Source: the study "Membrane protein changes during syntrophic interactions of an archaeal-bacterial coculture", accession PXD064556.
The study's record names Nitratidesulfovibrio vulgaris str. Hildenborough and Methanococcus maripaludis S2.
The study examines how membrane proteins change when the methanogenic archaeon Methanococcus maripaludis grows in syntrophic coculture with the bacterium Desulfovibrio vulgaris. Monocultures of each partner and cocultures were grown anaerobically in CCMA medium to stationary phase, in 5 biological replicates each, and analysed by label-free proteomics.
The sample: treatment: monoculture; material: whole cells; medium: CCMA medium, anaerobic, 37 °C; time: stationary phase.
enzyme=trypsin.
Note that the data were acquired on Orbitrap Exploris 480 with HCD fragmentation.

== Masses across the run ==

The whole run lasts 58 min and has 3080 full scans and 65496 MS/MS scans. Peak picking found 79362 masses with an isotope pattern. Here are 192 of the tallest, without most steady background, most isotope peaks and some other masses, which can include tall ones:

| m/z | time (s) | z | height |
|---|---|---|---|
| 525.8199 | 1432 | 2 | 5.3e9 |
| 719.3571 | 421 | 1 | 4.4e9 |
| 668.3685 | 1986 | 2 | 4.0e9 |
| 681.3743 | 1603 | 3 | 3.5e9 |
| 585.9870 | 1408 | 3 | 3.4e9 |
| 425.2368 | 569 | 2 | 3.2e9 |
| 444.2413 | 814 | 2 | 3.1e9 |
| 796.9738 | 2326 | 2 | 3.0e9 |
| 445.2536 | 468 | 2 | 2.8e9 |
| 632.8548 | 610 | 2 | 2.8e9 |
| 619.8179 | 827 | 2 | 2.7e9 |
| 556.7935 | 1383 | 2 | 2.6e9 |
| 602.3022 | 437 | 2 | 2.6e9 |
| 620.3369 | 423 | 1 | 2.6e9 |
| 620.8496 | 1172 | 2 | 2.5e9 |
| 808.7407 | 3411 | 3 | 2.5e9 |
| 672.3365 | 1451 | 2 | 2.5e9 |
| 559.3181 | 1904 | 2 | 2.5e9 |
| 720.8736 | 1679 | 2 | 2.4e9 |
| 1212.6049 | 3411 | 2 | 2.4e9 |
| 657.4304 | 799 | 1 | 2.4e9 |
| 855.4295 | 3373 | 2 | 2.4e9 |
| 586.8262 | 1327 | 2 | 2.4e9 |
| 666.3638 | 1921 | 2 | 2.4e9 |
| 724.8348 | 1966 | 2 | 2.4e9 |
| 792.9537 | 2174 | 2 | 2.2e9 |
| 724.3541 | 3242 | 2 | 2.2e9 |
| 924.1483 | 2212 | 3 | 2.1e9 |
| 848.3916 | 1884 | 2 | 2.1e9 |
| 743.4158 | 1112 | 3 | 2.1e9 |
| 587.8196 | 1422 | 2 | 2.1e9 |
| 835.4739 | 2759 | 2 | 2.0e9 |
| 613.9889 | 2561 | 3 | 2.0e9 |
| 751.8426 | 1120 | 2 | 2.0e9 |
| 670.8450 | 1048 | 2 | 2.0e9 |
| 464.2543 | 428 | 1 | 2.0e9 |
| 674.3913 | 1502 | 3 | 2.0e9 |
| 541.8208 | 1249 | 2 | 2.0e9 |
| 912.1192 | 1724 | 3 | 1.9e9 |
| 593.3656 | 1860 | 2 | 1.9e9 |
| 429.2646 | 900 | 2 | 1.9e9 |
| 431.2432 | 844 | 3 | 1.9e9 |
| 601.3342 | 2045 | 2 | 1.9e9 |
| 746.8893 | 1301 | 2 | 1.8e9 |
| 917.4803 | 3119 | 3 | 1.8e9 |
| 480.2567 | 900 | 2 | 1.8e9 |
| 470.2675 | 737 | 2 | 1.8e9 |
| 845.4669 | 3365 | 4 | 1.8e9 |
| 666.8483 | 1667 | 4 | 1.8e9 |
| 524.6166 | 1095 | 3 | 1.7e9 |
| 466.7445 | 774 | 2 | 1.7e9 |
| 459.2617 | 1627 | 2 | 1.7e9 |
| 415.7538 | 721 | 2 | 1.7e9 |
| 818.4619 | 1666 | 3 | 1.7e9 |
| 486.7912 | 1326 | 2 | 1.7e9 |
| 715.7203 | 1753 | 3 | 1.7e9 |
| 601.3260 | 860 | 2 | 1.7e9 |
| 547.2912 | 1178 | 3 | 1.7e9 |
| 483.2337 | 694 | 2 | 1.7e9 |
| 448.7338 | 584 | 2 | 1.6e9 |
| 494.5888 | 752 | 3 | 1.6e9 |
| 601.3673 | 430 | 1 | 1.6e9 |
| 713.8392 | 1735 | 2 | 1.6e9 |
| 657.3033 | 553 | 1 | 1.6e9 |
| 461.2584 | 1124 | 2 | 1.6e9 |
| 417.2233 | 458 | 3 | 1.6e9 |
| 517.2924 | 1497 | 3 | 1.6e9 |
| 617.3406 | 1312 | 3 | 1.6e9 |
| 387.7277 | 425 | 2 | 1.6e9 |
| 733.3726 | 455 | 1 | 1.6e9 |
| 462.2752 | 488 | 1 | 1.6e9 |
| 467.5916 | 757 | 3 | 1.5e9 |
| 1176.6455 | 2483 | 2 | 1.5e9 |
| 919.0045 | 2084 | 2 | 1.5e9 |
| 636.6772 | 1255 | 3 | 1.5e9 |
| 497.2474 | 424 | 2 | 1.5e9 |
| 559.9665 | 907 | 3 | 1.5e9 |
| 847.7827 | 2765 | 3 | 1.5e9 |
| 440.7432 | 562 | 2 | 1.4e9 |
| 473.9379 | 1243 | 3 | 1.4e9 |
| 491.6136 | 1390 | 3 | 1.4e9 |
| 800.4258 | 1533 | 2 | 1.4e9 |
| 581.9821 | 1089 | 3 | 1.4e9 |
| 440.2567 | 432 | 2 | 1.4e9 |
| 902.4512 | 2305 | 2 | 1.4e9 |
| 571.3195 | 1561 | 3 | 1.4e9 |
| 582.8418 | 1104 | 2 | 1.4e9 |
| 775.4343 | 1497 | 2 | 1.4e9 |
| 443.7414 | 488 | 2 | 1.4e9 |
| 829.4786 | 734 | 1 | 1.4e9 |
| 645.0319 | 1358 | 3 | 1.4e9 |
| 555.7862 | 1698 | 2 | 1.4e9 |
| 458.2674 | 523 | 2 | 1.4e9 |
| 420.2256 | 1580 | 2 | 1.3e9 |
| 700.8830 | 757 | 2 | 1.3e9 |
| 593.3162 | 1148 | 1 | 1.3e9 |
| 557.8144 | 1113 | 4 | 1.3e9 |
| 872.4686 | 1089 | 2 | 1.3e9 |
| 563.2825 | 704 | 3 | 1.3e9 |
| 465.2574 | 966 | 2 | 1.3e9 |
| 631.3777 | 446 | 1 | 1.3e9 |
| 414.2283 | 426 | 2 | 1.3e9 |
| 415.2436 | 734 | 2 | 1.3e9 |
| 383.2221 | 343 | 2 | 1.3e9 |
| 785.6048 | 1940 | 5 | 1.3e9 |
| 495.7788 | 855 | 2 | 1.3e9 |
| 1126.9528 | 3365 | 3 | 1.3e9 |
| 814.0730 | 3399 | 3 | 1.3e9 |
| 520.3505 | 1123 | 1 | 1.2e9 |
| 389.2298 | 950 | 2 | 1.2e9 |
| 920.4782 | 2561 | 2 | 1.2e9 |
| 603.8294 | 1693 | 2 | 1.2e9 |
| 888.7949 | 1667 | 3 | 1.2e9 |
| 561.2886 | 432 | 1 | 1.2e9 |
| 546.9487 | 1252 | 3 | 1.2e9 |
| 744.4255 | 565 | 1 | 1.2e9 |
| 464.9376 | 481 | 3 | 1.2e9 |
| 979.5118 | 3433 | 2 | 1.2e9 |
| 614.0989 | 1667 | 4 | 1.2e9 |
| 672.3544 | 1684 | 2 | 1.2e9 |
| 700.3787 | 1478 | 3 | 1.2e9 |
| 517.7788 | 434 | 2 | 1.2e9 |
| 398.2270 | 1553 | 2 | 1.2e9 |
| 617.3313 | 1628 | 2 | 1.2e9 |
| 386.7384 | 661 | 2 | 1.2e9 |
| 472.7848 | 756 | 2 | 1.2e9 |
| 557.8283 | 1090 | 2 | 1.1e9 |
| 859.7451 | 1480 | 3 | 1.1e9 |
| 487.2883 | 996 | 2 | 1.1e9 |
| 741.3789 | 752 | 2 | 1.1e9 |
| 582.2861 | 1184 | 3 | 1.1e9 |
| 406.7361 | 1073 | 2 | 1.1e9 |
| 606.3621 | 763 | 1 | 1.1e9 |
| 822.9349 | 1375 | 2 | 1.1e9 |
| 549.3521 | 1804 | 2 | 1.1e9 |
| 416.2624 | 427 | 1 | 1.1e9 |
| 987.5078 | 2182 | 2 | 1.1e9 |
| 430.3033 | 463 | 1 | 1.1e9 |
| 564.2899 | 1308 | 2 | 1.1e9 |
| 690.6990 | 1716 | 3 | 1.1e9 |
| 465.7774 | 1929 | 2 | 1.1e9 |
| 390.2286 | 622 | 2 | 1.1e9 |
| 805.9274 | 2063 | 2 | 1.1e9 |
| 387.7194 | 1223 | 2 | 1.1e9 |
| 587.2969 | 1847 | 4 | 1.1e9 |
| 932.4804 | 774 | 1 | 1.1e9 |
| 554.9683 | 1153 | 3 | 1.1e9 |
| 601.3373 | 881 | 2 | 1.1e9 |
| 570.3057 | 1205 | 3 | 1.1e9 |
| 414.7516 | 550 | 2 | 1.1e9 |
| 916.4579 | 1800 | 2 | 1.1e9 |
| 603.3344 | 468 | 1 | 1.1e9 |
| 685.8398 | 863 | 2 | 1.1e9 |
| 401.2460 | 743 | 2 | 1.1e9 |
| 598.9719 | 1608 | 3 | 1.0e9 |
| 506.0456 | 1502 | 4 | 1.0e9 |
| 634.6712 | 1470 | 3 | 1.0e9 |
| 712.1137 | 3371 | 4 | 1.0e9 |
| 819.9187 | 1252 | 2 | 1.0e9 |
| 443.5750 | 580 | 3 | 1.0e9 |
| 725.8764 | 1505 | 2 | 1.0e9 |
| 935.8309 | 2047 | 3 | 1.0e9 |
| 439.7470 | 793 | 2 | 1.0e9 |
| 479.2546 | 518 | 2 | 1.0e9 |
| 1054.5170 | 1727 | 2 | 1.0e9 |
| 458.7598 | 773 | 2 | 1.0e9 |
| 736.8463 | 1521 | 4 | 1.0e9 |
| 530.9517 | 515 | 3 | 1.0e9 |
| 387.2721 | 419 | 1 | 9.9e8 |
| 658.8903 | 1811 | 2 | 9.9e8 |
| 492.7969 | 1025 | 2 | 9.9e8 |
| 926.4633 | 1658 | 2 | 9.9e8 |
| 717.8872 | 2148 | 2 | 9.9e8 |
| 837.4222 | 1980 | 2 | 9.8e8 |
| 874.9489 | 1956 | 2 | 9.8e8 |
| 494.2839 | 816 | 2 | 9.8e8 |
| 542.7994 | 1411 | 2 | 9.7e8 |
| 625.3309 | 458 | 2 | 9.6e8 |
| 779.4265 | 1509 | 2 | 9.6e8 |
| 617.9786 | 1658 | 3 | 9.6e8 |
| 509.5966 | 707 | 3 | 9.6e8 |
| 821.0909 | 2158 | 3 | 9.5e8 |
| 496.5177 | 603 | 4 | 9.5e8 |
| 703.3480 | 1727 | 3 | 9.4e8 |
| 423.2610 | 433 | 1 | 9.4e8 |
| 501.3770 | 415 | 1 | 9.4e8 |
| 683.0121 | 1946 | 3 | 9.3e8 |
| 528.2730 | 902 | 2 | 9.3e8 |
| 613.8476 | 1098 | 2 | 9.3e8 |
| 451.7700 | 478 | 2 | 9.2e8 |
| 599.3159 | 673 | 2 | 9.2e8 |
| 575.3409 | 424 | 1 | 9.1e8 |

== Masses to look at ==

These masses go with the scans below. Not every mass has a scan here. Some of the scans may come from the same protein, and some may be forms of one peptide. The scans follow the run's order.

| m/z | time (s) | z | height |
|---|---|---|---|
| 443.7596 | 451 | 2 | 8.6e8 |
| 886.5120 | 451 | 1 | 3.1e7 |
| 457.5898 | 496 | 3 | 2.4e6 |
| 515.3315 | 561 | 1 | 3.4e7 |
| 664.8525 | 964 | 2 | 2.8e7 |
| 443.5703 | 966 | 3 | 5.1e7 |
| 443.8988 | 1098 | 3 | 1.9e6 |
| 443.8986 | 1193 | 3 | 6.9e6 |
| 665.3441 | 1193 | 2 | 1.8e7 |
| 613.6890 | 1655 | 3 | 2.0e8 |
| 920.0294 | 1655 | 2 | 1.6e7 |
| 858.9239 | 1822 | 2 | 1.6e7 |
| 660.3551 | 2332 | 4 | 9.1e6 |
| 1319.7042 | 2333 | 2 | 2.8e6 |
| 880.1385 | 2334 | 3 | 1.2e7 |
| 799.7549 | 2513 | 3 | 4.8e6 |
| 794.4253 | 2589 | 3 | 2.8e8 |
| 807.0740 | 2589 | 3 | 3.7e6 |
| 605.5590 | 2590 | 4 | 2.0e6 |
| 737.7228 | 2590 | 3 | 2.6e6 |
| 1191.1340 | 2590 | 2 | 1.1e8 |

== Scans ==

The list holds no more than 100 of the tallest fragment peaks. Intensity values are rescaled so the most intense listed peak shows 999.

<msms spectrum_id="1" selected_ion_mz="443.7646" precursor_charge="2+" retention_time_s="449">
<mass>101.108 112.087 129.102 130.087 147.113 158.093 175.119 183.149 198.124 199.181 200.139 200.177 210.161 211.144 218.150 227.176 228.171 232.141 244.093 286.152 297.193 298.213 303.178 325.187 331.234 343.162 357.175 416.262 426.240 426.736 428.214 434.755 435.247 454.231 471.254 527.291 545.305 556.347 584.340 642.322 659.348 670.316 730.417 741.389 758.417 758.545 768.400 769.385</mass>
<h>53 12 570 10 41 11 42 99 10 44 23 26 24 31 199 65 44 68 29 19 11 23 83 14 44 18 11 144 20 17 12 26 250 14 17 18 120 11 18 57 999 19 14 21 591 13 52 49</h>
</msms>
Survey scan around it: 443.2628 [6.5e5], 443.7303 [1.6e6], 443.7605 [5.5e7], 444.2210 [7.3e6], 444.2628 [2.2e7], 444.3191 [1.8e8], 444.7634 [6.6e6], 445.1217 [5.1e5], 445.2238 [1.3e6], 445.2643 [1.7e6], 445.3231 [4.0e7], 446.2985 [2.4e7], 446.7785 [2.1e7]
Peptide candidates: {"KVNEIAGR": 0.90}
From: Argininosuccinate synthase (argG, P61527)
Fragment assignments: 101.108 a1; 112.087 imm. R-NH3; 158.093 y1-NH3; 175.119 y1; 200.177 a2; 210.161 b2-H2O; 211.144 b2-NH3; 228.171 b2; 232.141 y2; 244.093 int. NE; 286.152 y3-NH3; 303.178 y3; 325.187 b3-NH3; 343.162 int. VNE; 357.175 int. NEI; 416.262 y4; 428.214 int. NEIA; 434.755 p-H2O 2+; 435.247 p-NH3 2+; 454.231 b4-NH3; 471.254 b4; 527.291 y5-H2O; 545.305 y5; 556.347 a5; 584.340 b5; 642.322 y6-NH3; 659.348 y6; 741.389 y7-NH3; 758.417 y7

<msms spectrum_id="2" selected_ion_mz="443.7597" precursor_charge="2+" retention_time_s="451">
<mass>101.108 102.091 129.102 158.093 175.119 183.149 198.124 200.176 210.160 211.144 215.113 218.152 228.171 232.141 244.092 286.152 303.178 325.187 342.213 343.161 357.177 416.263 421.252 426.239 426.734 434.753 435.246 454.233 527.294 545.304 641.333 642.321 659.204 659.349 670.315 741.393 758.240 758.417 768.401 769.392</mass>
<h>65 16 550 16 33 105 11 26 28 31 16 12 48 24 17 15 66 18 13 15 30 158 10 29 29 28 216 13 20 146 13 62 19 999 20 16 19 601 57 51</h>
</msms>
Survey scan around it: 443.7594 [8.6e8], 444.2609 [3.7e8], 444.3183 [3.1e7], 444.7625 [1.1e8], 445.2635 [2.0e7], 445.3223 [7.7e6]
The same precursor as scan 1 and at about the same time. Recurring here: scan 1's b2, y1, y2, y3, y4, y5, y6 and y7.
Peptide candidates: {"KVNEIAGR": 0.99}
From: Argininosuccinate synthase (argG, P61527)
Fragment assignments: 101.108 a1; 158.093 y1-NH3; 175.119 y1; 200.176 a2; 210.160 b2-H2O; 211.144 b2-NH3; 215.113 y2-NH3; 228.171 b2; 232.141 y2; 244.092 int. NE; 286.152 y3-NH3; 303.178 y3; 325.187 b3-NH3; 342.213 b3; 343.161 int. VNE; 357.177 int. NEI; 416.263 y4; 434.753 p-H2O 2+; 435.246 p-NH3 2+; 454.233 b4-NH3; 527.294 y5-H2O; 545.304 y5; 641.333 y6-H2O; 642.321 y6-NH3; 659.349 y6; 741.393 y7-NH3; 758.417 y7

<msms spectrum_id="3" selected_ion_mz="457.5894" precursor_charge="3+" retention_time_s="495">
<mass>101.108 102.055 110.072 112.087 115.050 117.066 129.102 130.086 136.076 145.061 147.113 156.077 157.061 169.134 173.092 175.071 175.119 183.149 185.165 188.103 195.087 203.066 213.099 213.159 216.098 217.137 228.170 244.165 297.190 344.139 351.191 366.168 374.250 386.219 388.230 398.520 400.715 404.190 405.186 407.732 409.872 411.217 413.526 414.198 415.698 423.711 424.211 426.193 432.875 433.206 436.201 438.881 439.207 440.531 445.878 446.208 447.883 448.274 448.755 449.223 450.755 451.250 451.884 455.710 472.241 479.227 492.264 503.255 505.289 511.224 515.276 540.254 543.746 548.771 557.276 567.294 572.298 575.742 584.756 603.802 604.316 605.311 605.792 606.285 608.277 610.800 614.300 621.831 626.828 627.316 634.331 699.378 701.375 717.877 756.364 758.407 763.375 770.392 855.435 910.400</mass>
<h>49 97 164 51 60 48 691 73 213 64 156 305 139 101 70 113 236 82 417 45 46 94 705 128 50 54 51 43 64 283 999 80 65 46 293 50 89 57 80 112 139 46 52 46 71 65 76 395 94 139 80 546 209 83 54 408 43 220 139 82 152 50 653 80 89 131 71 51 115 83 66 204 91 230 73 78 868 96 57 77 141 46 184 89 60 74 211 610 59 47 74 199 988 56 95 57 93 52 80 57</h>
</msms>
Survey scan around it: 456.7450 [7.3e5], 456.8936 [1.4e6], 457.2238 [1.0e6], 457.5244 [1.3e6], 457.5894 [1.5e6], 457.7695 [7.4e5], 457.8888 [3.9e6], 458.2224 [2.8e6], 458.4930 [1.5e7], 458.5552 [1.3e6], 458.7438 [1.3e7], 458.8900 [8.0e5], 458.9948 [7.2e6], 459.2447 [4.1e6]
Peptide candidates: {"KVNEIAGRN[Deamidated]GVGR": 0.98}
From: Argininosuccinate synthase (argG, P61527)
Fragment assignments: 101.108 a1; 102.055 imm. E; 112.087 imm. R-NH3; 175.119 y1; 228.170 b2; 388.230 y4; 450.755 y9 2+; 492.264 b9 2+; 503.255 y5; 515.276 y10 2+; 572.298 y11 2+; 621.831 y12 2+; 770.392 y8-NH3

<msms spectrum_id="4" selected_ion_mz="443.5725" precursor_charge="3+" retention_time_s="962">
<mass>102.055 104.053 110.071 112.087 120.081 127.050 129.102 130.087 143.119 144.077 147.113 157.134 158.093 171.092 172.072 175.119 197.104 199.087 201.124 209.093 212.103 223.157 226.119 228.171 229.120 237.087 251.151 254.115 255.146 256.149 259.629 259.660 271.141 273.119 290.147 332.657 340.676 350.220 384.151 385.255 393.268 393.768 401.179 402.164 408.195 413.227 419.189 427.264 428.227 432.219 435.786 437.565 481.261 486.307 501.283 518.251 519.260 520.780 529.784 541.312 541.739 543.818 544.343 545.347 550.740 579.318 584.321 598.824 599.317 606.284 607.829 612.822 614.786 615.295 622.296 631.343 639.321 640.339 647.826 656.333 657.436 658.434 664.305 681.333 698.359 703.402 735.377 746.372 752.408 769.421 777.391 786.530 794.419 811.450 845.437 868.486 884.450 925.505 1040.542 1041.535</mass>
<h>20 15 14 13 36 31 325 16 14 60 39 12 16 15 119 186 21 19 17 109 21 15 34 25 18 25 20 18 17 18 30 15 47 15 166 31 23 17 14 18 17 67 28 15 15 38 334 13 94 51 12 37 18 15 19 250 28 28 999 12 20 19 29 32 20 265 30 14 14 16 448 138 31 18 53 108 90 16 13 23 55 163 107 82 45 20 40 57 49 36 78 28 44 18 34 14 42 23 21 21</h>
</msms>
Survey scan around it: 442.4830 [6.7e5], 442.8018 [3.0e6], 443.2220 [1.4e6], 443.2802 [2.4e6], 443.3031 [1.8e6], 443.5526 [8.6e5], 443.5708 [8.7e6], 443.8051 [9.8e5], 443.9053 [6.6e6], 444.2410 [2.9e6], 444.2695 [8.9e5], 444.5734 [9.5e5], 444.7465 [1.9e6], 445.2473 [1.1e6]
Peptide candidates: {"NGVGRVDIVEDR": 0.99}
From: Argininosuccinate synthase (argG, P61527)
Fragment assignments: 102.055 imm. E; 112.087 imm. R-NH3; 144.077 a2; 158.093 y1-NH3; 172.072 b2; 175.119 y1; 201.124 int. DI-CO; 229.120 int. DI; 254.115 b3-NH3; 271.141 b3; 273.119 y2-NH3; 290.147 y2; 340.676 b7-H2O 2+; 401.179 y3-H2O; 402.164 y3-NH3; 419.189 y3; 428.227 int. GRVD; 437.565 p-H2O 3+; 520.780 y9-H2O 2+; 529.784 y9 2+; 579.318 y10 2+; 598.824 y11-H2O 2+; 599.317 y11-NH3 2+; 607.829 y11 2+; 631.343 y5; 681.333 b7-NH3; 698.359 b7; 746.372 y6; 794.419 b8-NH3; 811.450 b8; 845.437 y7; 1040.542 y9-H2O; 1041.535 y9-NH3

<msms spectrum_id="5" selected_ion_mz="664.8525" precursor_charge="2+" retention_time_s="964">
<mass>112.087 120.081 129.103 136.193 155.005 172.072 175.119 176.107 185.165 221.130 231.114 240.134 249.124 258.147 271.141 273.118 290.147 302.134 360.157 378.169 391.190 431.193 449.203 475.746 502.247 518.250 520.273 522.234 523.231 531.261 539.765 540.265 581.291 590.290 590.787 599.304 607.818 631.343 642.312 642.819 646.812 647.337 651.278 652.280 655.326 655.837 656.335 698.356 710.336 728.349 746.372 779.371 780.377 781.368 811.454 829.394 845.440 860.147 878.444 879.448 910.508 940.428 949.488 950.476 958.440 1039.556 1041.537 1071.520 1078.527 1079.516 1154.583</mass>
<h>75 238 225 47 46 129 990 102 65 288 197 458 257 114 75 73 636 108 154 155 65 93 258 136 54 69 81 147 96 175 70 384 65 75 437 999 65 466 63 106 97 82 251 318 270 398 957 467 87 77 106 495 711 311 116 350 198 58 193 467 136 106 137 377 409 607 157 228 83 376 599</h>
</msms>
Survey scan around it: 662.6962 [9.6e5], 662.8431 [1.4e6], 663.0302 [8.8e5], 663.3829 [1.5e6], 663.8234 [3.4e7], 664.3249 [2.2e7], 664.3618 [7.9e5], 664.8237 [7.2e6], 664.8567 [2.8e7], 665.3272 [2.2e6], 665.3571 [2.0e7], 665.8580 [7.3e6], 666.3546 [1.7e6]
Same neutral mass as scan 4, in a different charge state and at about the same time. The peaks in common include that scan's b3, b7, b8, y1, y2, y5, y6 and y7.
Peptide candidates: {"NGVGRVDIVEDR": 0.99}
From: Argininosuccinate synthase (argG, P61527)
Fragment assignments: 112.087 imm. R-NH3; 172.072 b2; 175.119 y1; 271.141 b3; 273.118 y2-NH3; 290.147 y2; 631.343 y5; 656.335 p-NH3 2+; 698.356 b7; 746.372 y6; 811.454 b8; 845.440 y7; 910.508 b9; 1039.556 b10; 1041.537 y9-NH3; 1154.583 b11
Another precursor seems to contribute: FTEAVKEMTDR (2+), giving 249.124 b2; 378.169 b3; 449.203 b4; 522.234 y4; 651.278 y5; 779.371 y6; 878.444 y7; 1078.527 y9

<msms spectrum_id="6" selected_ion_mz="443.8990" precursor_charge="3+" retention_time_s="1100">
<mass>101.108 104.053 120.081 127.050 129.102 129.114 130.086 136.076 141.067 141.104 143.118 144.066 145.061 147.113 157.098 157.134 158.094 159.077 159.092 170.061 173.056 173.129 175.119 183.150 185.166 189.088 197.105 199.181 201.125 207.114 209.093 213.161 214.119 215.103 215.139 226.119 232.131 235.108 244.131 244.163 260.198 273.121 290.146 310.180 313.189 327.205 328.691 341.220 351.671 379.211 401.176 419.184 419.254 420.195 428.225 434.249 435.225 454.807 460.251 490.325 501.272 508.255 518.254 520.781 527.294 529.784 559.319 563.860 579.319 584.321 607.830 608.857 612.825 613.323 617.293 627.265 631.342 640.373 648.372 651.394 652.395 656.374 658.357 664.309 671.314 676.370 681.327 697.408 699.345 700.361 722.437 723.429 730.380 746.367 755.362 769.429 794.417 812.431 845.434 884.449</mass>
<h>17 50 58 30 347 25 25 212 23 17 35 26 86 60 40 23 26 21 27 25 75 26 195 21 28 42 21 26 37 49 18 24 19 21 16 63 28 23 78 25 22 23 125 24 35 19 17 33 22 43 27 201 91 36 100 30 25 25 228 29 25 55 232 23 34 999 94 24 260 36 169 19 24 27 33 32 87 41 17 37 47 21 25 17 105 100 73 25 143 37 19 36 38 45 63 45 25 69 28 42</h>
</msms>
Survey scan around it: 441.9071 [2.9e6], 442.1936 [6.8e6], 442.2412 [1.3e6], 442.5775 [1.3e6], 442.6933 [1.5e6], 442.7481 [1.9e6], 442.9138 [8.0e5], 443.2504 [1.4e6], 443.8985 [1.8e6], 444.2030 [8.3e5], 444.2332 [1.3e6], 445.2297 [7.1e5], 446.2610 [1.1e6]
Compared with scan 4, this peptide measures about 0.98 Da heavier. Recurring here: scan 4's y2, y3, y5, y6, y7, y9 2+, y10 2+ and y11 2+. Moved by the same mass: that scan's b2 to 173.056, b7 to 699.345, b8 to 812.431.
Peptide candidates: {"N[Deamidated]GVGRVDIVEDR": 0.99}
From: Argininosuccinate synthase (argG, P61527)
Fragment assignments: 129.102 int. GV-CO; 129.114 imm. R; 145.061 a2; 157.098 int. GV; 158.094 y1-NH3; 173.056 b2; 175.119 y1; 185.166 int. IV-CO; 213.161 int. IV; 214.119 int. GVG; 215.103 int. VD; 244.131 a3; 273.121 y2-NH3; 290.146 y2; 401.176 y3-H2O; 419.184 y3; 428.225 int. GRVD; 501.272 y8 2+; 518.254 y4; 520.781 b10 2+; 529.784 y9 2+; 579.319 y10 2+; 584.321 b6; 607.830 y11 2+; 613.323 y5-H2O; 631.342 y5; 681.327 b7-H2O; 699.345 b7; 746.367 y6; 794.417 b8-H2O; 812.431 b8; 845.434 y7

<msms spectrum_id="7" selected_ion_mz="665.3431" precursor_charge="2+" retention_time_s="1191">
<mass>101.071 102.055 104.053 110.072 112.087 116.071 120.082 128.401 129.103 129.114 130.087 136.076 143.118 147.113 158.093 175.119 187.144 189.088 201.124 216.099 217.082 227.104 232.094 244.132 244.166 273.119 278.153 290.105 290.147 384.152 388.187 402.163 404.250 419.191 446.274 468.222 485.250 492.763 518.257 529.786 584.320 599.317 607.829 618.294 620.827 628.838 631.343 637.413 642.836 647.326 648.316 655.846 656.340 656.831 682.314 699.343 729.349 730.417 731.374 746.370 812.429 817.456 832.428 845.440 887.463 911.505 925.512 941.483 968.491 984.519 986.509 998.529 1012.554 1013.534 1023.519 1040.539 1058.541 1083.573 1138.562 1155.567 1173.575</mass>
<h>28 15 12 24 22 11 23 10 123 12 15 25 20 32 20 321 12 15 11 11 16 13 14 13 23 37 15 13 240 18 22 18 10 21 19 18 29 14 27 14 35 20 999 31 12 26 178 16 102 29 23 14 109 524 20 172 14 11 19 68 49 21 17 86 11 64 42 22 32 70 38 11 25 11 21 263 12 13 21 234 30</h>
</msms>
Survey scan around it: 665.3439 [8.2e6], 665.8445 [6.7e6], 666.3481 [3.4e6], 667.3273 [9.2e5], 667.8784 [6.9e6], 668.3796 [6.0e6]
Same neutral mass as scan 6, at another charge, but 2 min later. Shared peaks include that scan's y2, y3, y4, y5, y6, y7, y9 2+ and y11 2+.
Peptide candidates: {"N[Deamidated]GVGRVDIVEDR": 0.99}
From: Argininosuccinate synthase (argG, P61527)
Fragment assignments: 102.055 imm. E; 112.087 imm. R-NH3; 129.114 imm. R; 158.093 y1-NH3; 175.119 y1; 244.132 a3; 273.119 y2-NH3; 290.147 y2; 402.163 y3-NH3; 419.191 y3; 468.222 b5-NH3; 485.250 b5; 492.763 y8-NH3 2+; 518.257 y4; 529.786 y9 2+; 584.320 b6; 599.317 y11-NH3 2+; 607.829 y11 2+; 631.343 y5; 656.340 p-H2O 2+; 656.831 p-NH3 2+; 682.314 b7-NH3; 699.343 b7; 729.349 y6-NH3; 746.370 y6; 812.429 b8; 845.440 y7; 911.505 b9; 984.519 y8-NH3; 1023.519 b10-NH3; 1040.539 b10; 1155.567 b11

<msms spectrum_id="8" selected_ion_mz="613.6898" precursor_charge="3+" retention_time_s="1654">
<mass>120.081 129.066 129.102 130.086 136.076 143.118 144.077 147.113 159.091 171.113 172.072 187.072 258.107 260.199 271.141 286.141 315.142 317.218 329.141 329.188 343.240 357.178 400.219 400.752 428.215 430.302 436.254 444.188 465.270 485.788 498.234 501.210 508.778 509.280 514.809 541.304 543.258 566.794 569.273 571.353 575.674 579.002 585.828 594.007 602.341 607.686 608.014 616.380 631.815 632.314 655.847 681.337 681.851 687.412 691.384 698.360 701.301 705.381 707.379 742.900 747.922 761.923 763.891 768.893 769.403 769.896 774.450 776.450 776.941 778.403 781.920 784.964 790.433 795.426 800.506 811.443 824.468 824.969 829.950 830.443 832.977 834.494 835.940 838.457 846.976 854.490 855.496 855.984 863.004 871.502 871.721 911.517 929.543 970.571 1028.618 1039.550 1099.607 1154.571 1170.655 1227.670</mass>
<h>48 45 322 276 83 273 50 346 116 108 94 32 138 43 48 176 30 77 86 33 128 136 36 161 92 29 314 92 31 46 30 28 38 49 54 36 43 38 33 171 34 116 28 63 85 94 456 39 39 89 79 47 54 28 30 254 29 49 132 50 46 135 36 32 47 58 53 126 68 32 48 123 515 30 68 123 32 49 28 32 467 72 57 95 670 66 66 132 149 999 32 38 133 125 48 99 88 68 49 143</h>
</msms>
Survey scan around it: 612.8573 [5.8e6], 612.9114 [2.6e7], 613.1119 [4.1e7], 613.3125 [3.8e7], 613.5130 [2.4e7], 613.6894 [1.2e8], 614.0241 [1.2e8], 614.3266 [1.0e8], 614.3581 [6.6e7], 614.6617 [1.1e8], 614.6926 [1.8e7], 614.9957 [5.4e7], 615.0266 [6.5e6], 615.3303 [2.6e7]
Compared with scan 4, this peptide measures about 510.35 Da heavier. The peaks in common include scan 4's b2, b3, b7 and b8. Shifted by that mass, divided by the ion's charge: scan 4's y2 to 800.506 (y7 here), y3 to 929.543 (y8 here), y9 2+ to 784.964 (y14 2+ here), y10 2+ to 834.494 (y15 2+ here), y11 2+ to 863.004 (y16 2+ here).
Peptide candidates: {"NGVGRVDIVEDRVLGLK": 0.99}
From: Argininosuccinate synthase (argG, P61527)
Fragment assignments: 129.102 y1-H2O; 130.086 y1-NH3; 144.077 a2; 147.113 y1; 172.072 b2; 260.199 y2; 271.141 b3; 317.218 y3; 343.240 y6 2+; 400.752 y7 2+; 430.302 y4; 465.270 y8 2+; 514.809 y9 2+; 569.273 b11-NH3 2+; 571.353 y10 2+; 575.674 y16 3+; 607.686 p-H2O 3+; 608.014 p-NH3 3+; 655.847 b12 2+; 681.337 b7-NH3; 698.360 b7; 705.381 b13 2+; 761.923 b14 2+; 776.450 y14-NH3 2+; 781.920 b15-NH3 2+; 784.964 y14 2+; 790.433 b15 2+; 800.506 y7; 811.443 b8; 834.494 y15 2+; 838.457 b16-NH3 2+; 846.976 b16 2+; 854.490 y16-NH3 2+; 863.004 y16 2+; 929.543 y8; 1028.618 y9; 1039.550 b10; 1154.571 b11
Another precursor seems to contribute: AVDAAWGAEVPSAAEKLR (3+), giving 171.113 b2; 286.141 b3; 357.178 b4; 428.215 b5; 616.380 y5; 687.412 y6; 774.450 y7; 871.502 y8; 970.571 y9; 1099.607 y10; 1170.655 y11; 1227.670 y12

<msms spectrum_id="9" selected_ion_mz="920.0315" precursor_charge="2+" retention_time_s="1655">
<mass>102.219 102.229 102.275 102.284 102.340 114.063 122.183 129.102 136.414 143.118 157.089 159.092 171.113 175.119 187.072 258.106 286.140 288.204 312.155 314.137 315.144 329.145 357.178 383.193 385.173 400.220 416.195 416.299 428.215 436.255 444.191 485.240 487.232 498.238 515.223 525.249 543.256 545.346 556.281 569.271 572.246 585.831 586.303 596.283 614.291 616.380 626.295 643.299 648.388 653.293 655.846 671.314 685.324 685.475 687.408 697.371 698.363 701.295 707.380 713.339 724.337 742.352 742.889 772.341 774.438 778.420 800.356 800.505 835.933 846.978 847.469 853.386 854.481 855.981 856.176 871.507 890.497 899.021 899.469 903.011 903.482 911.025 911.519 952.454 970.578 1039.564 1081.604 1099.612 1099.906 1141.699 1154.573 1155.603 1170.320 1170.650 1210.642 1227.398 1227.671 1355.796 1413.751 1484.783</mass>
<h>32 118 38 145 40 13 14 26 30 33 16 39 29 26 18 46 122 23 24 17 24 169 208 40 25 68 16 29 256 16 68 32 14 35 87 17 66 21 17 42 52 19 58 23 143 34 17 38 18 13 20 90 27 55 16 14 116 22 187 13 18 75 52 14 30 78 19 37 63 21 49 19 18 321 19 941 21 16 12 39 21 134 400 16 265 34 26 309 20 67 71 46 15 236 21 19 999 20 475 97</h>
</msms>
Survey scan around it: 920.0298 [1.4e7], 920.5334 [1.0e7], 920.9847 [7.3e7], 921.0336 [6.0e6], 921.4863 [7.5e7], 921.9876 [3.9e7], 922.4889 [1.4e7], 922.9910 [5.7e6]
Same neutral mass as scan 8, in a different charge state and at about the same time. Recurring here: scan 8's b7, b10, b12 2+, b16 2+ and y7.
Peptide candidates: {"NGVGRVDIVEDRVLGLK": 0.90}
From: Argininosuccinate synthase (argG, P61527)
Fragment assignments: 129.102 y1-H2O; 655.846 b12 2+; 685.475 y6; 698.363 b7; 800.505 y7; 846.978 b16 2+; 911.025 p-H2O 2+; 911.519 p-NH3 2+; 1039.564 b10; 1141.699 y10; 1355.796 y12
Another precursor seems to contribute: AVDAAWGAEVPSAAEKLR (2+), giving 171.113 b2; 175.119 y1; 286.140 b3; 288.204 y2; 357.178 b4; 416.299 y3; 428.215 b5; 545.346 y4; 616.380 y5; 671.314 b7; 742.352 b8; 871.507 y8; 970.578 y9; 1099.612 y10; 1170.650 y11; 1227.671 y12; 1413.751 y13

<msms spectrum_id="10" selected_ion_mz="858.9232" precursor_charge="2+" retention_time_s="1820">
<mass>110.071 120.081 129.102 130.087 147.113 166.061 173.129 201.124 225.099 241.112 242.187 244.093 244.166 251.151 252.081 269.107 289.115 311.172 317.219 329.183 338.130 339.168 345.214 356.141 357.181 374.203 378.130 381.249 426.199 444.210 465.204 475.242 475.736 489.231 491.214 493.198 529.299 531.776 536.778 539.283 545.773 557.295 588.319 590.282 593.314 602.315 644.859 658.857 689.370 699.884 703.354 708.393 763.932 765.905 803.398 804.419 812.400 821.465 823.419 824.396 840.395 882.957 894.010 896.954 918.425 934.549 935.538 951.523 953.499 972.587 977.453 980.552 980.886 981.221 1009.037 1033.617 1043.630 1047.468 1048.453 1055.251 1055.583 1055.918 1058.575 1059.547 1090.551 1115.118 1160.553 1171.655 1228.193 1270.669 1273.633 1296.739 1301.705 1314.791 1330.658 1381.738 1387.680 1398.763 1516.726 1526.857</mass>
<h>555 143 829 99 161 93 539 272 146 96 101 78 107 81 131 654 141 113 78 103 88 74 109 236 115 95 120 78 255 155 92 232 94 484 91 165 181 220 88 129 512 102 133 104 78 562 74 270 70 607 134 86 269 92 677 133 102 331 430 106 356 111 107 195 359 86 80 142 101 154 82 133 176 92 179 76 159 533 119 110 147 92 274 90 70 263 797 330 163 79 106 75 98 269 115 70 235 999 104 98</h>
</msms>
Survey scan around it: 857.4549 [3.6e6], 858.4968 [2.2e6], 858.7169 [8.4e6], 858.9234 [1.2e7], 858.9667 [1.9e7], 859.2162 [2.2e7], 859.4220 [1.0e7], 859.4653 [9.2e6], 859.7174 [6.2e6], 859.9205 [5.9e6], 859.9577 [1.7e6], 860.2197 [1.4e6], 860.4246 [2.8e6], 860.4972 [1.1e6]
Peptide candidates: {"SIEGGILEDPMTETPK": 0.99}
From: Argininosuccinate synthase (argG, P61527)
Fragment assignments: 129.102 y1-H2O; 130.087 y1-NH3; 147.113 y1; 173.129 a2; 201.124 b2; 244.093 int. EGG; 244.166 y2; 345.214 y3; 426.199 b5-H2O; 444.210 b5; 529.299 a6; 539.283 b6-H2O; 557.295 b6; 803.398 y7; 918.425 y8; 1047.468 y9; 1160.553 y10; 1273.633 y11; 1330.658 y12; 1387.680 y13; 1516.726 y14

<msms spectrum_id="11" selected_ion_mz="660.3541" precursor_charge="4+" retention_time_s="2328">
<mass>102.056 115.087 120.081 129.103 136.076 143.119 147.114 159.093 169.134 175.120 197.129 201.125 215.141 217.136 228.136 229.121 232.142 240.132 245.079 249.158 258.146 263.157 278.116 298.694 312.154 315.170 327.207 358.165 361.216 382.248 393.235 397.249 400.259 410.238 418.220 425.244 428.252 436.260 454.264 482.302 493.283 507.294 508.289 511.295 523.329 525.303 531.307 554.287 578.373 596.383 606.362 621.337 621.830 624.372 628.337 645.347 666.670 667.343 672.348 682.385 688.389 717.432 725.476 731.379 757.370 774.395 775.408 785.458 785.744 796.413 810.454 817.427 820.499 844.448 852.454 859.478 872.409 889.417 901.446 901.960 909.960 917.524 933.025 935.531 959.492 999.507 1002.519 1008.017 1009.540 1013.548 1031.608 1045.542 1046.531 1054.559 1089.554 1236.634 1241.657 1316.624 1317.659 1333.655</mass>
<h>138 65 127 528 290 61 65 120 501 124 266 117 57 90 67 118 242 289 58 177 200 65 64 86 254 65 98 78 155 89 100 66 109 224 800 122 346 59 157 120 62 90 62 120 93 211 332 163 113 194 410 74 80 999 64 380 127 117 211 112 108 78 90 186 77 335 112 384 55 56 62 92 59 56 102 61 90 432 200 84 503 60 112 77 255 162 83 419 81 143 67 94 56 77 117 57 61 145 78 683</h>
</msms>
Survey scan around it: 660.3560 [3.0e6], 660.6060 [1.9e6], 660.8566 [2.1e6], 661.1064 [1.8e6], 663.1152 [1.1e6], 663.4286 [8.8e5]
Peptide candidates: {"EKGIPVPVDLEKPFSIDENLWGR": 0.99}
From: Argininosuccinate synthase (argG, P61527)
Fragment assignments: 102.056 a1; 120.081 imm. F; 159.093 imm. W; 169.134 int. PV-CO; 175.120 y1; 197.129 int. PV; 201.125 int. SI; 228.136 int. NL; 229.121 int. DL; 232.142 y2; 240.132 b2-H2O; 245.079 int. DE; 258.146 b2; 263.157 b5 2+; 315.170 b3; 358.165 int. DLE; 361.216 b7 2+; 400.259 a4; 410.238 b4-H2O; 418.220 y3; 425.244 int. PVDL; 428.252 b4; 507.294 b5-H2O; 525.303 b5; 531.307 y4; 554.287 int. PVDLE; 596.383 a6; 606.362 b6-H2O; 624.372 b6; 645.347 y5; 667.343 y11 2+; 672.348 y17 3+; 731.379 y12 2+; 757.370 y6-NH3; 774.395 y6; 775.408 y20 3+; 820.499 b8; 852.454 y14 2+; 889.417 y7; 901.446 y15-NH3 2+; 909.960 y15 2+; 917.524 b9-H2O; 933.025 b17 2+; 935.531 b9; 959.492 y16 2+; 999.507 y17-NH3 2+; 1002.519 y8; 1008.017 y17 2+; 1045.542 b19-H2O 2+; 1054.559 b19 2+; 1316.624 y11-NH3; 1333.655 y11

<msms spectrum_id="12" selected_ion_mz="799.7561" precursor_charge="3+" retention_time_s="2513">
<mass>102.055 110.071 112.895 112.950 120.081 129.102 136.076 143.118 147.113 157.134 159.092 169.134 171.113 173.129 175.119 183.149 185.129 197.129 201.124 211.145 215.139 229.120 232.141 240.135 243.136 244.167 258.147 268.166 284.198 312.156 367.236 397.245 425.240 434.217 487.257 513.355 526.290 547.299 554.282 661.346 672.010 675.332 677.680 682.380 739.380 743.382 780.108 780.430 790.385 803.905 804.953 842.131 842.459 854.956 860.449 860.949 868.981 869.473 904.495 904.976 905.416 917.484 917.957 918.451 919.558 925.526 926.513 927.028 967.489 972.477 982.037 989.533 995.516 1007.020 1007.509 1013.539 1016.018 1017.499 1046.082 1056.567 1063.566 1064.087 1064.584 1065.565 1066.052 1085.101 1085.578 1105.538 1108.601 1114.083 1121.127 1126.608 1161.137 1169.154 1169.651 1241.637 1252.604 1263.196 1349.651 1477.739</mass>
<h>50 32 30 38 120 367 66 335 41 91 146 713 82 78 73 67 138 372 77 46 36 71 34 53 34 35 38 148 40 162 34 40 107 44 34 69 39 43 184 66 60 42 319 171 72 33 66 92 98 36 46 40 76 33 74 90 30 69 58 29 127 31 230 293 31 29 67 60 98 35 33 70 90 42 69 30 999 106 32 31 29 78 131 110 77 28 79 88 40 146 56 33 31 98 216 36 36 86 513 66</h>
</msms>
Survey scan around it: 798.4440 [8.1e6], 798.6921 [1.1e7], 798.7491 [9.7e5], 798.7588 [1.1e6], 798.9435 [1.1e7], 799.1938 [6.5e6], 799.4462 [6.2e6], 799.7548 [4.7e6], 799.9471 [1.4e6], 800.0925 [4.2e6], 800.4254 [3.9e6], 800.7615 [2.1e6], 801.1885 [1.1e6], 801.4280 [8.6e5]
Peptide candidates: {"GIPVPVDLEKPFSIDENLW[Oxidation]GR": 0.90}
From: Argininosuccinate synthase (argG, P61527)
Fragment assignments: 102.055 imm. E; 120.081 imm. F; 143.118 a2; 159.092 imm. W; 171.113 b2; 175.119 y1; 232.141 y2; 268.166 b3; 312.156 int. PVD; 367.236 b4; 425.240 int. PVDL; 434.217 y3; 547.299 y4; 554.282 int. PVDLE; 661.346 y5; 675.332 y11 2+; 682.380 int. PVDLEK; 739.380 y12 2+; 790.385 y6; 803.905 y13 2+; 860.449 y14 2+; 860.949 y14 2+ iso1; 905.416 y7; 917.484 b17-NH3 2+; 917.957 y15 2+; 918.451 y15 2+ iso1; 967.489 y16 2+; 1007.020 y17-H2O 2+; 1007.509 y17-NH3 2+; 1016.018 y17 2+; 1056.567 y18-H2O 2+; 1065.565 y18 2+; 1105.538 y9; 1114.083 y19 2+; 1252.604 y10; 1349.651 y11; 1477.739 y12

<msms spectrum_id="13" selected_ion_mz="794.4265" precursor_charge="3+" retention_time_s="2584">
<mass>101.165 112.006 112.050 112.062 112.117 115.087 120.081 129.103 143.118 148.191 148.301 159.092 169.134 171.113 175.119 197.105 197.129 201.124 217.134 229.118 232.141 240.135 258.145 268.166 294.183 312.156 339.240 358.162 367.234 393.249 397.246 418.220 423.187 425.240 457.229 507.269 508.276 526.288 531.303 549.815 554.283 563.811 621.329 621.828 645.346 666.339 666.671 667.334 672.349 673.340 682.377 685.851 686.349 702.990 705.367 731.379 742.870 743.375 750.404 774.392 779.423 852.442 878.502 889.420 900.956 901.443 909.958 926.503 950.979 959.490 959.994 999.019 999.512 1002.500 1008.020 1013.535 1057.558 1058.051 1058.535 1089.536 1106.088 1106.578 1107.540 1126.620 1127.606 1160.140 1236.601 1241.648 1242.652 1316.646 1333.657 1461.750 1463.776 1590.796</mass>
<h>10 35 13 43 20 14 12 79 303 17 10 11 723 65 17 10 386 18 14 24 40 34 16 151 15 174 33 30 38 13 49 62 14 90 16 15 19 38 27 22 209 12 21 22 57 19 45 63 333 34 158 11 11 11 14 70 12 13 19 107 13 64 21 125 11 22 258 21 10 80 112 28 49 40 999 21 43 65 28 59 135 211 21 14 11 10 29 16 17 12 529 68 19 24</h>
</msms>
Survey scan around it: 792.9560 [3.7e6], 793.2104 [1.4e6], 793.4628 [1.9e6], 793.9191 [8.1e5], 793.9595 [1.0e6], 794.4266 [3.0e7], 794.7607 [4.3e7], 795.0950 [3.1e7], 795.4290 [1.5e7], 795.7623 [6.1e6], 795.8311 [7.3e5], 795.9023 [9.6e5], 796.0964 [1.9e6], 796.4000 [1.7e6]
Compared with scan 12, this peptide measures about 15.99 Da lighter. Recurring here: scan 12's b2, b3, b4, y1 and y2. Moved by the same mass: scan 12's y3 to 418.220, y4 to 531.303, y5 to 645.346, y6 to 774.392, y7 to 889.420.
Peptide candidates: {"GIPVPVDLEKPFSIDENLWGR": 0.99}
From: Argininosuccinate synthase (argG, P61527)
Fragment assignments: 120.081 imm. F; 143.118 a2; 159.092 imm. W; 169.134 int. PV-CO; 171.113 b2; 175.119 y1; 197.129 int. PV; 201.124 int. SI; 229.118 int. DL; 232.141 y2; 240.135 int. EK-H2O; 258.145 int. EK; 268.166 b3; 294.183 int. PVP; 312.156 int. PVD; 339.240 a4; 358.162 int. DLE; 367.234 b4; 393.249 int. PVPV; 418.220 y3; 425.240 int. PVDL; 457.229 int. VDLE; 508.276 int. PVPVD; 531.303 y4; 554.283 int. PVDLE; 645.346 y5; 667.334 y11 2+; 682.377 int. PVDLEK; 705.367 y18 3+; 731.379 y12 2+; 774.392 y6; 852.442 y14 2+; 889.420 y7; 900.956 y15-H2O 2+; 901.443 y15-NH3 2+; 909.958 y15 2+; 950.979 y16-NH3 2+; 959.490 y16 2+; 959.994 y16 2+ iso1; 999.019 y17-H2O 2+; 999.512 y17-NH3 2+; 1002.500 y8; 1008.020 y17 2+; 1057.558 y18 2+; 1058.051 y18 2+ iso1; 1089.536 y9; 1106.088 y19 2+; 1236.601 y10; 1333.657 y11; 1461.750 y12; 1590.796 y13

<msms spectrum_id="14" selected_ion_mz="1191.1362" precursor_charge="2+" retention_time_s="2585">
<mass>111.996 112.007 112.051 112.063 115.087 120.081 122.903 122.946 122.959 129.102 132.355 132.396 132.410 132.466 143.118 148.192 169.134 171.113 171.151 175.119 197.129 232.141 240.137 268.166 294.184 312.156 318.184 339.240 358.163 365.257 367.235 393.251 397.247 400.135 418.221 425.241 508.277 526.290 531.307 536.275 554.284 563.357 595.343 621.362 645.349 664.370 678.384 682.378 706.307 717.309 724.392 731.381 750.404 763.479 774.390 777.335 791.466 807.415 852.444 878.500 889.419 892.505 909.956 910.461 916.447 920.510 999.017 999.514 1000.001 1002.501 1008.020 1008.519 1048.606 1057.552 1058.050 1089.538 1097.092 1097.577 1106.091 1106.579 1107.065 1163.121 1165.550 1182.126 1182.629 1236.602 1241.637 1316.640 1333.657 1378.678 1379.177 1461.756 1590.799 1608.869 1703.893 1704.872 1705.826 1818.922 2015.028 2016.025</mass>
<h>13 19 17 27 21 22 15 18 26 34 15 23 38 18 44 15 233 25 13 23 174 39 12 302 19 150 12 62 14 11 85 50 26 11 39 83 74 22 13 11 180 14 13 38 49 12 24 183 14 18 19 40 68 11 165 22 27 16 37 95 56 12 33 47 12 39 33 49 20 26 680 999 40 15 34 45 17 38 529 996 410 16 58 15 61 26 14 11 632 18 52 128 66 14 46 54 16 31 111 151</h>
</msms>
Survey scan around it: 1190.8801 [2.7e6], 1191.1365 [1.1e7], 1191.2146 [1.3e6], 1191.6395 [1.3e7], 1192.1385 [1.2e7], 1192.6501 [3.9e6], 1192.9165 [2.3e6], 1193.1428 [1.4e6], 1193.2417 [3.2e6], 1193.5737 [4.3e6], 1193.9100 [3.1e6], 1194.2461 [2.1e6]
The same neutral mass as scan 13, at another charge and at about the same time. The peaks in common include scan 13's y11, y12, y12 2+, y13, y14 2+, y15 2+, y17 2+ and y18 2+.
Peptide candidates: {"GIPVPVDLEKPFSIDENLWGR": 0.99}
From: Argininosuccinate synthase (argG, P61527)
Fragment assignments: 120.081 imm. F; 143.118 a2; 169.134 int. PV-CO; 171.113 b2; 175.119 y1; 197.129 int. PV; 232.141 y2; 268.166 b3; 294.184 int. PVP; 312.156 int. PVD; 339.240 a4; 358.163 int. DLE; 367.235 b4; 393.251 int. PVPV; 418.221 y3; 425.241 int. PVDL; 508.277 int. PVPVD; 531.307 y4; 554.284 int. PVDLE; 563.357 b6; 621.362 int. PVPVDL; 645.349 y5; 678.384 b7; 682.378 int. PVDLEK; 731.381 y12 2+; 774.390 y6; 791.466 b8; 852.444 y14 2+; 889.419 y7; 909.956 y15 2+; 910.461 y15 2+ iso1; 920.510 b9; 999.017 y17-H2O 2+; 999.514 y17-NH3 2+; 1002.501 y8; 1008.020 y17 2+; 1008.519 y17 2+ iso1; 1048.606 b10; 1057.552 y18 2+; 1058.050 y18 2+ iso1; 1089.538 y9; 1182.126 p-H2O 2+; 1182.629 p-NH3 2+; 1236.602 y10; 1316.640 y11-NH3; 1333.657 y11; 1461.756 y12; 1590.799 y13; 1703.893 y14; 1818.922 y15; 2015.028 y17; 2016.025 y17 iso1

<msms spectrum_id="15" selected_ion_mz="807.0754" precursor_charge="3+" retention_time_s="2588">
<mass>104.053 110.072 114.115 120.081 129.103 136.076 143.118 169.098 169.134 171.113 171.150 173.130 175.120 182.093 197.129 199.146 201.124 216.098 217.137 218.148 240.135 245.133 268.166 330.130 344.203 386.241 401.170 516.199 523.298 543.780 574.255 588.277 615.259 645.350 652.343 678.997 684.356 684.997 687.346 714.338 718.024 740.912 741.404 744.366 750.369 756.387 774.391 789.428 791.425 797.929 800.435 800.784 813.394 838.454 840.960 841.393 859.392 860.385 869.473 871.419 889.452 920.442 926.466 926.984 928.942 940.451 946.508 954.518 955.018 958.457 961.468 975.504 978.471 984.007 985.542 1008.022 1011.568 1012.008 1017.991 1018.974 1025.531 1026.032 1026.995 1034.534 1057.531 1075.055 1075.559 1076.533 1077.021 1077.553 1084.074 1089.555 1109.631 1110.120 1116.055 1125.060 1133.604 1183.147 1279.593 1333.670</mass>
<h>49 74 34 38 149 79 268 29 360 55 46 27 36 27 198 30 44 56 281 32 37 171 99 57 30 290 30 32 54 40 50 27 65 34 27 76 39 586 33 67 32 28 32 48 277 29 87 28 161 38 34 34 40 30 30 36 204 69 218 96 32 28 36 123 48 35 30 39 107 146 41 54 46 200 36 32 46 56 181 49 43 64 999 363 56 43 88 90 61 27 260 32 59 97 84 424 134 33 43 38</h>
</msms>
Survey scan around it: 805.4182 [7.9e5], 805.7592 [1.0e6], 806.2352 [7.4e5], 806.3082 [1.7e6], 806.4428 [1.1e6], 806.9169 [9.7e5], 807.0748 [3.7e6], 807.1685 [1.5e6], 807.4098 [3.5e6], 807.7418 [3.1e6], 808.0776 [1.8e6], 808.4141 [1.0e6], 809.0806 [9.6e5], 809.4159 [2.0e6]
Relative to scan 14, this peptide measures about 37.95 Da heavier. The peaks in common include scan 14's b2, b3, y1, y5, y6, y9 and y11. Shifted by that mass, divided by the ion's charge: scan 14's b9 to 958.457, y14 2+ to 871.419, y15 2+ to 928.942, y17 2+ to 1026.995, y18 2+ to 1076.533.
Peptide candidates: {"GIPVPVDLEKPFSIDENLWGR with a calcium ion in place of two protons (+37.947 Da) (unlocalised)": 0.90}
From: Argininosuccinate synthase (argG, P61527)
Fragment assignments: 120.081 imm. F; 143.118 a2; 171.113 b2; 175.120 y1; 268.166 b3; 543.780 b10 2+; 645.350 y5; 718.024 y18 3+; 750.369 y19 3+; 756.387 y6-H2O; 774.391 y6; 871.419 y14 2+; 928.942 y15 2+; 940.451 b9-H2O; 958.457 b9; 978.471 y16 2+; 1017.991 y17-H2O 2+; 1026.995 y17 2+; 1076.533 y18 2+; 1089.555 y9; 1116.055 y19-H2O 2+; 1125.060 y19 2+; 1333.670 y11

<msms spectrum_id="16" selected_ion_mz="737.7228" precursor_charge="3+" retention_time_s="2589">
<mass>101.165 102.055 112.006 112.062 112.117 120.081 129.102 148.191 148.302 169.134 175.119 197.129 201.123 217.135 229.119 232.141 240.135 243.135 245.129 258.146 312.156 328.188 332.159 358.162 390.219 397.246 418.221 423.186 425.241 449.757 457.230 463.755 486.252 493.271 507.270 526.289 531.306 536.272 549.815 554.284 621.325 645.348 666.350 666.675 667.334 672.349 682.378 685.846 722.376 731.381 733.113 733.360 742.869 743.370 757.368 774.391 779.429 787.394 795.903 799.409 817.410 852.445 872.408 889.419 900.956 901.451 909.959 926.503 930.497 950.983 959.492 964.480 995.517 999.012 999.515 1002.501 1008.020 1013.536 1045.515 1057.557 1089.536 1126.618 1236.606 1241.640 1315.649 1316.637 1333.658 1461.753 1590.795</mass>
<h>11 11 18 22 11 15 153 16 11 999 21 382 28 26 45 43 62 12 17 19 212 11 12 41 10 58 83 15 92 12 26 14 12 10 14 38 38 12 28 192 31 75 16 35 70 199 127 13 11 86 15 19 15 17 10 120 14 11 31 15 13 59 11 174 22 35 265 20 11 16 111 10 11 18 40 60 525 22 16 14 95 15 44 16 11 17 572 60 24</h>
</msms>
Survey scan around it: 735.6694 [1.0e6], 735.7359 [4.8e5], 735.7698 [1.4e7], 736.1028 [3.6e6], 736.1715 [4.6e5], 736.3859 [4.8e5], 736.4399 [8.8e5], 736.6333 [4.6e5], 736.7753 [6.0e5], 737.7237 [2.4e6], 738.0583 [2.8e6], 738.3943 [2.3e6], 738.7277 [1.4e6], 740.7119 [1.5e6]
Against scan 13, the neutral mass is about 170.11 Da lighter. The two peak together, so the shorter may have broken off the longer in the ion source. Shared peaks include scan 13's y12, y12 2+, y13, y14 2+, y15 2+, y16 2+, y17 2+ and y18 2+. Moved by the same mass: scan 13's b4 to 197.129 (b2 here).
Peptide candidates: {"PVPVDLEKPFSIDENLWGR": 0.99}
From: Argininosuccinate synthase (argG, P61527)
Fragment assignments: 102.055 imm. E; 120.081 imm. F; 169.134 a2; 175.119 y1; 197.129 b2; 201.123 int. SI; 217.135 int. PF-CO; 229.119 int. DL; 232.141 y2; 240.135 int. EK-H2O; 243.135 int. LE; 245.129 int. PF; 258.146 int. EK; 312.156 int. PVD; 328.188 int. VDL; 332.159 int. PFS; 358.162 int. DLE; 418.221 y3; 425.241 int. PVDL; 457.230 int. VDLE; 531.306 y4; 536.272 y9-H2O 2+; 554.284 int. PVDLE; 645.348 y5; 667.334 y11 2+; 672.349 y17 3+; 682.378 int. PVDLEK; 722.376 y12-H2O 2+; 731.381 y12 2+; 757.368 y6-NH3; 774.391 y6; 787.394 y13-NH3 2+; 795.903 y13 2+; 852.445 y14 2+; 889.419 y7; 900.956 y15-H2O 2+; 901.451 y15-NH3 2+; 909.959 y15 2+; 950.983 y16-NH3 2+; 959.492 y16 2+; 999.012 y17-H2O 2+; 999.515 y17-H2O 2+ iso1; 1002.501 y8; 1008.020 y17 2+; 1057.557 y18 2+; 1089.536 y9; 1236.606 y10; 1315.649 y11-H2O; 1316.637 y11-NH3; 1333.658 y11; 1461.753 y12; 1590.795 y13

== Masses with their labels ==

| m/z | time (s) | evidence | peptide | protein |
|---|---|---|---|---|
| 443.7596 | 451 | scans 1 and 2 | KVNEIAGR | argG |
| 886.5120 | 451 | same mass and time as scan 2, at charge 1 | KVNEIAGR | argG |
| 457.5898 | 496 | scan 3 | KVNEIAGRN[Deamidated]GVGR | argG |
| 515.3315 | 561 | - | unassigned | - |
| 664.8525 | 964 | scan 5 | NGVGRVDIVEDR | argG |
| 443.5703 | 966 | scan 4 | NGVGRVDIVEDR | argG |
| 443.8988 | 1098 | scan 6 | N[Deamidated]GVGRVDIVEDR | argG |
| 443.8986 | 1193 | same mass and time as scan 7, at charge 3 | N[Deamidated]GVGRVDIVEDR | argG |
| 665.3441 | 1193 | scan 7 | N[Deamidated]GVGRVDIVEDR | argG |
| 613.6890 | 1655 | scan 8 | NGVGRVDIVEDRVLGLK | argG |
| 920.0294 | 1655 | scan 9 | NGVGRVDIVEDRVLGLK | argG |
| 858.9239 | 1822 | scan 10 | SIEGGILEDPMTETPK | argG |
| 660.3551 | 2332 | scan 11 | EKGIPVPVDLEKPFSIDENLWGR | argG |
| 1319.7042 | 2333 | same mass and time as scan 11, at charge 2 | EKGIPVPVDLEKPFSIDENLWGR | argG |
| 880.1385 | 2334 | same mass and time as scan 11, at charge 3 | EKGIPVPVDLEKPFSIDENLWGR | argG |
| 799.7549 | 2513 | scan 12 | GIPVPVDLEKPFSIDENLW[Oxidation]GR | argG |
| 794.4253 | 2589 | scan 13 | GIPVPVDLEKPFSIDENLWGR | argG |
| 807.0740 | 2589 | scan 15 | GIPVPVDLEKPFSIDENLWGR and a calcium ion in place of two protons (+37.947 Da), position not fixed by the fragments | argG |
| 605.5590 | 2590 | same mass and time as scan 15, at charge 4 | GIPVPVDLEKPFSIDENLWGR and a calcium ion in place of two protons (+37.947 Da), position not fixed by the fragments | argG |
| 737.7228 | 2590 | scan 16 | PVPVDLEKPFSIDENLWGR | argG |
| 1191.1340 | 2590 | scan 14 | GIPVPVDLEKPFSIDENLWGR | argG |

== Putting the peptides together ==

- Scans 1, 2, 3, 4, 5, 6, 7, 8, 9, 10, 11, 12, 13, 14, 15 and 16: 8 peptides of Argininosuccinate synthase (argG, P61527). These scans cover residues 161-199 and 243-267 of its 397 residues.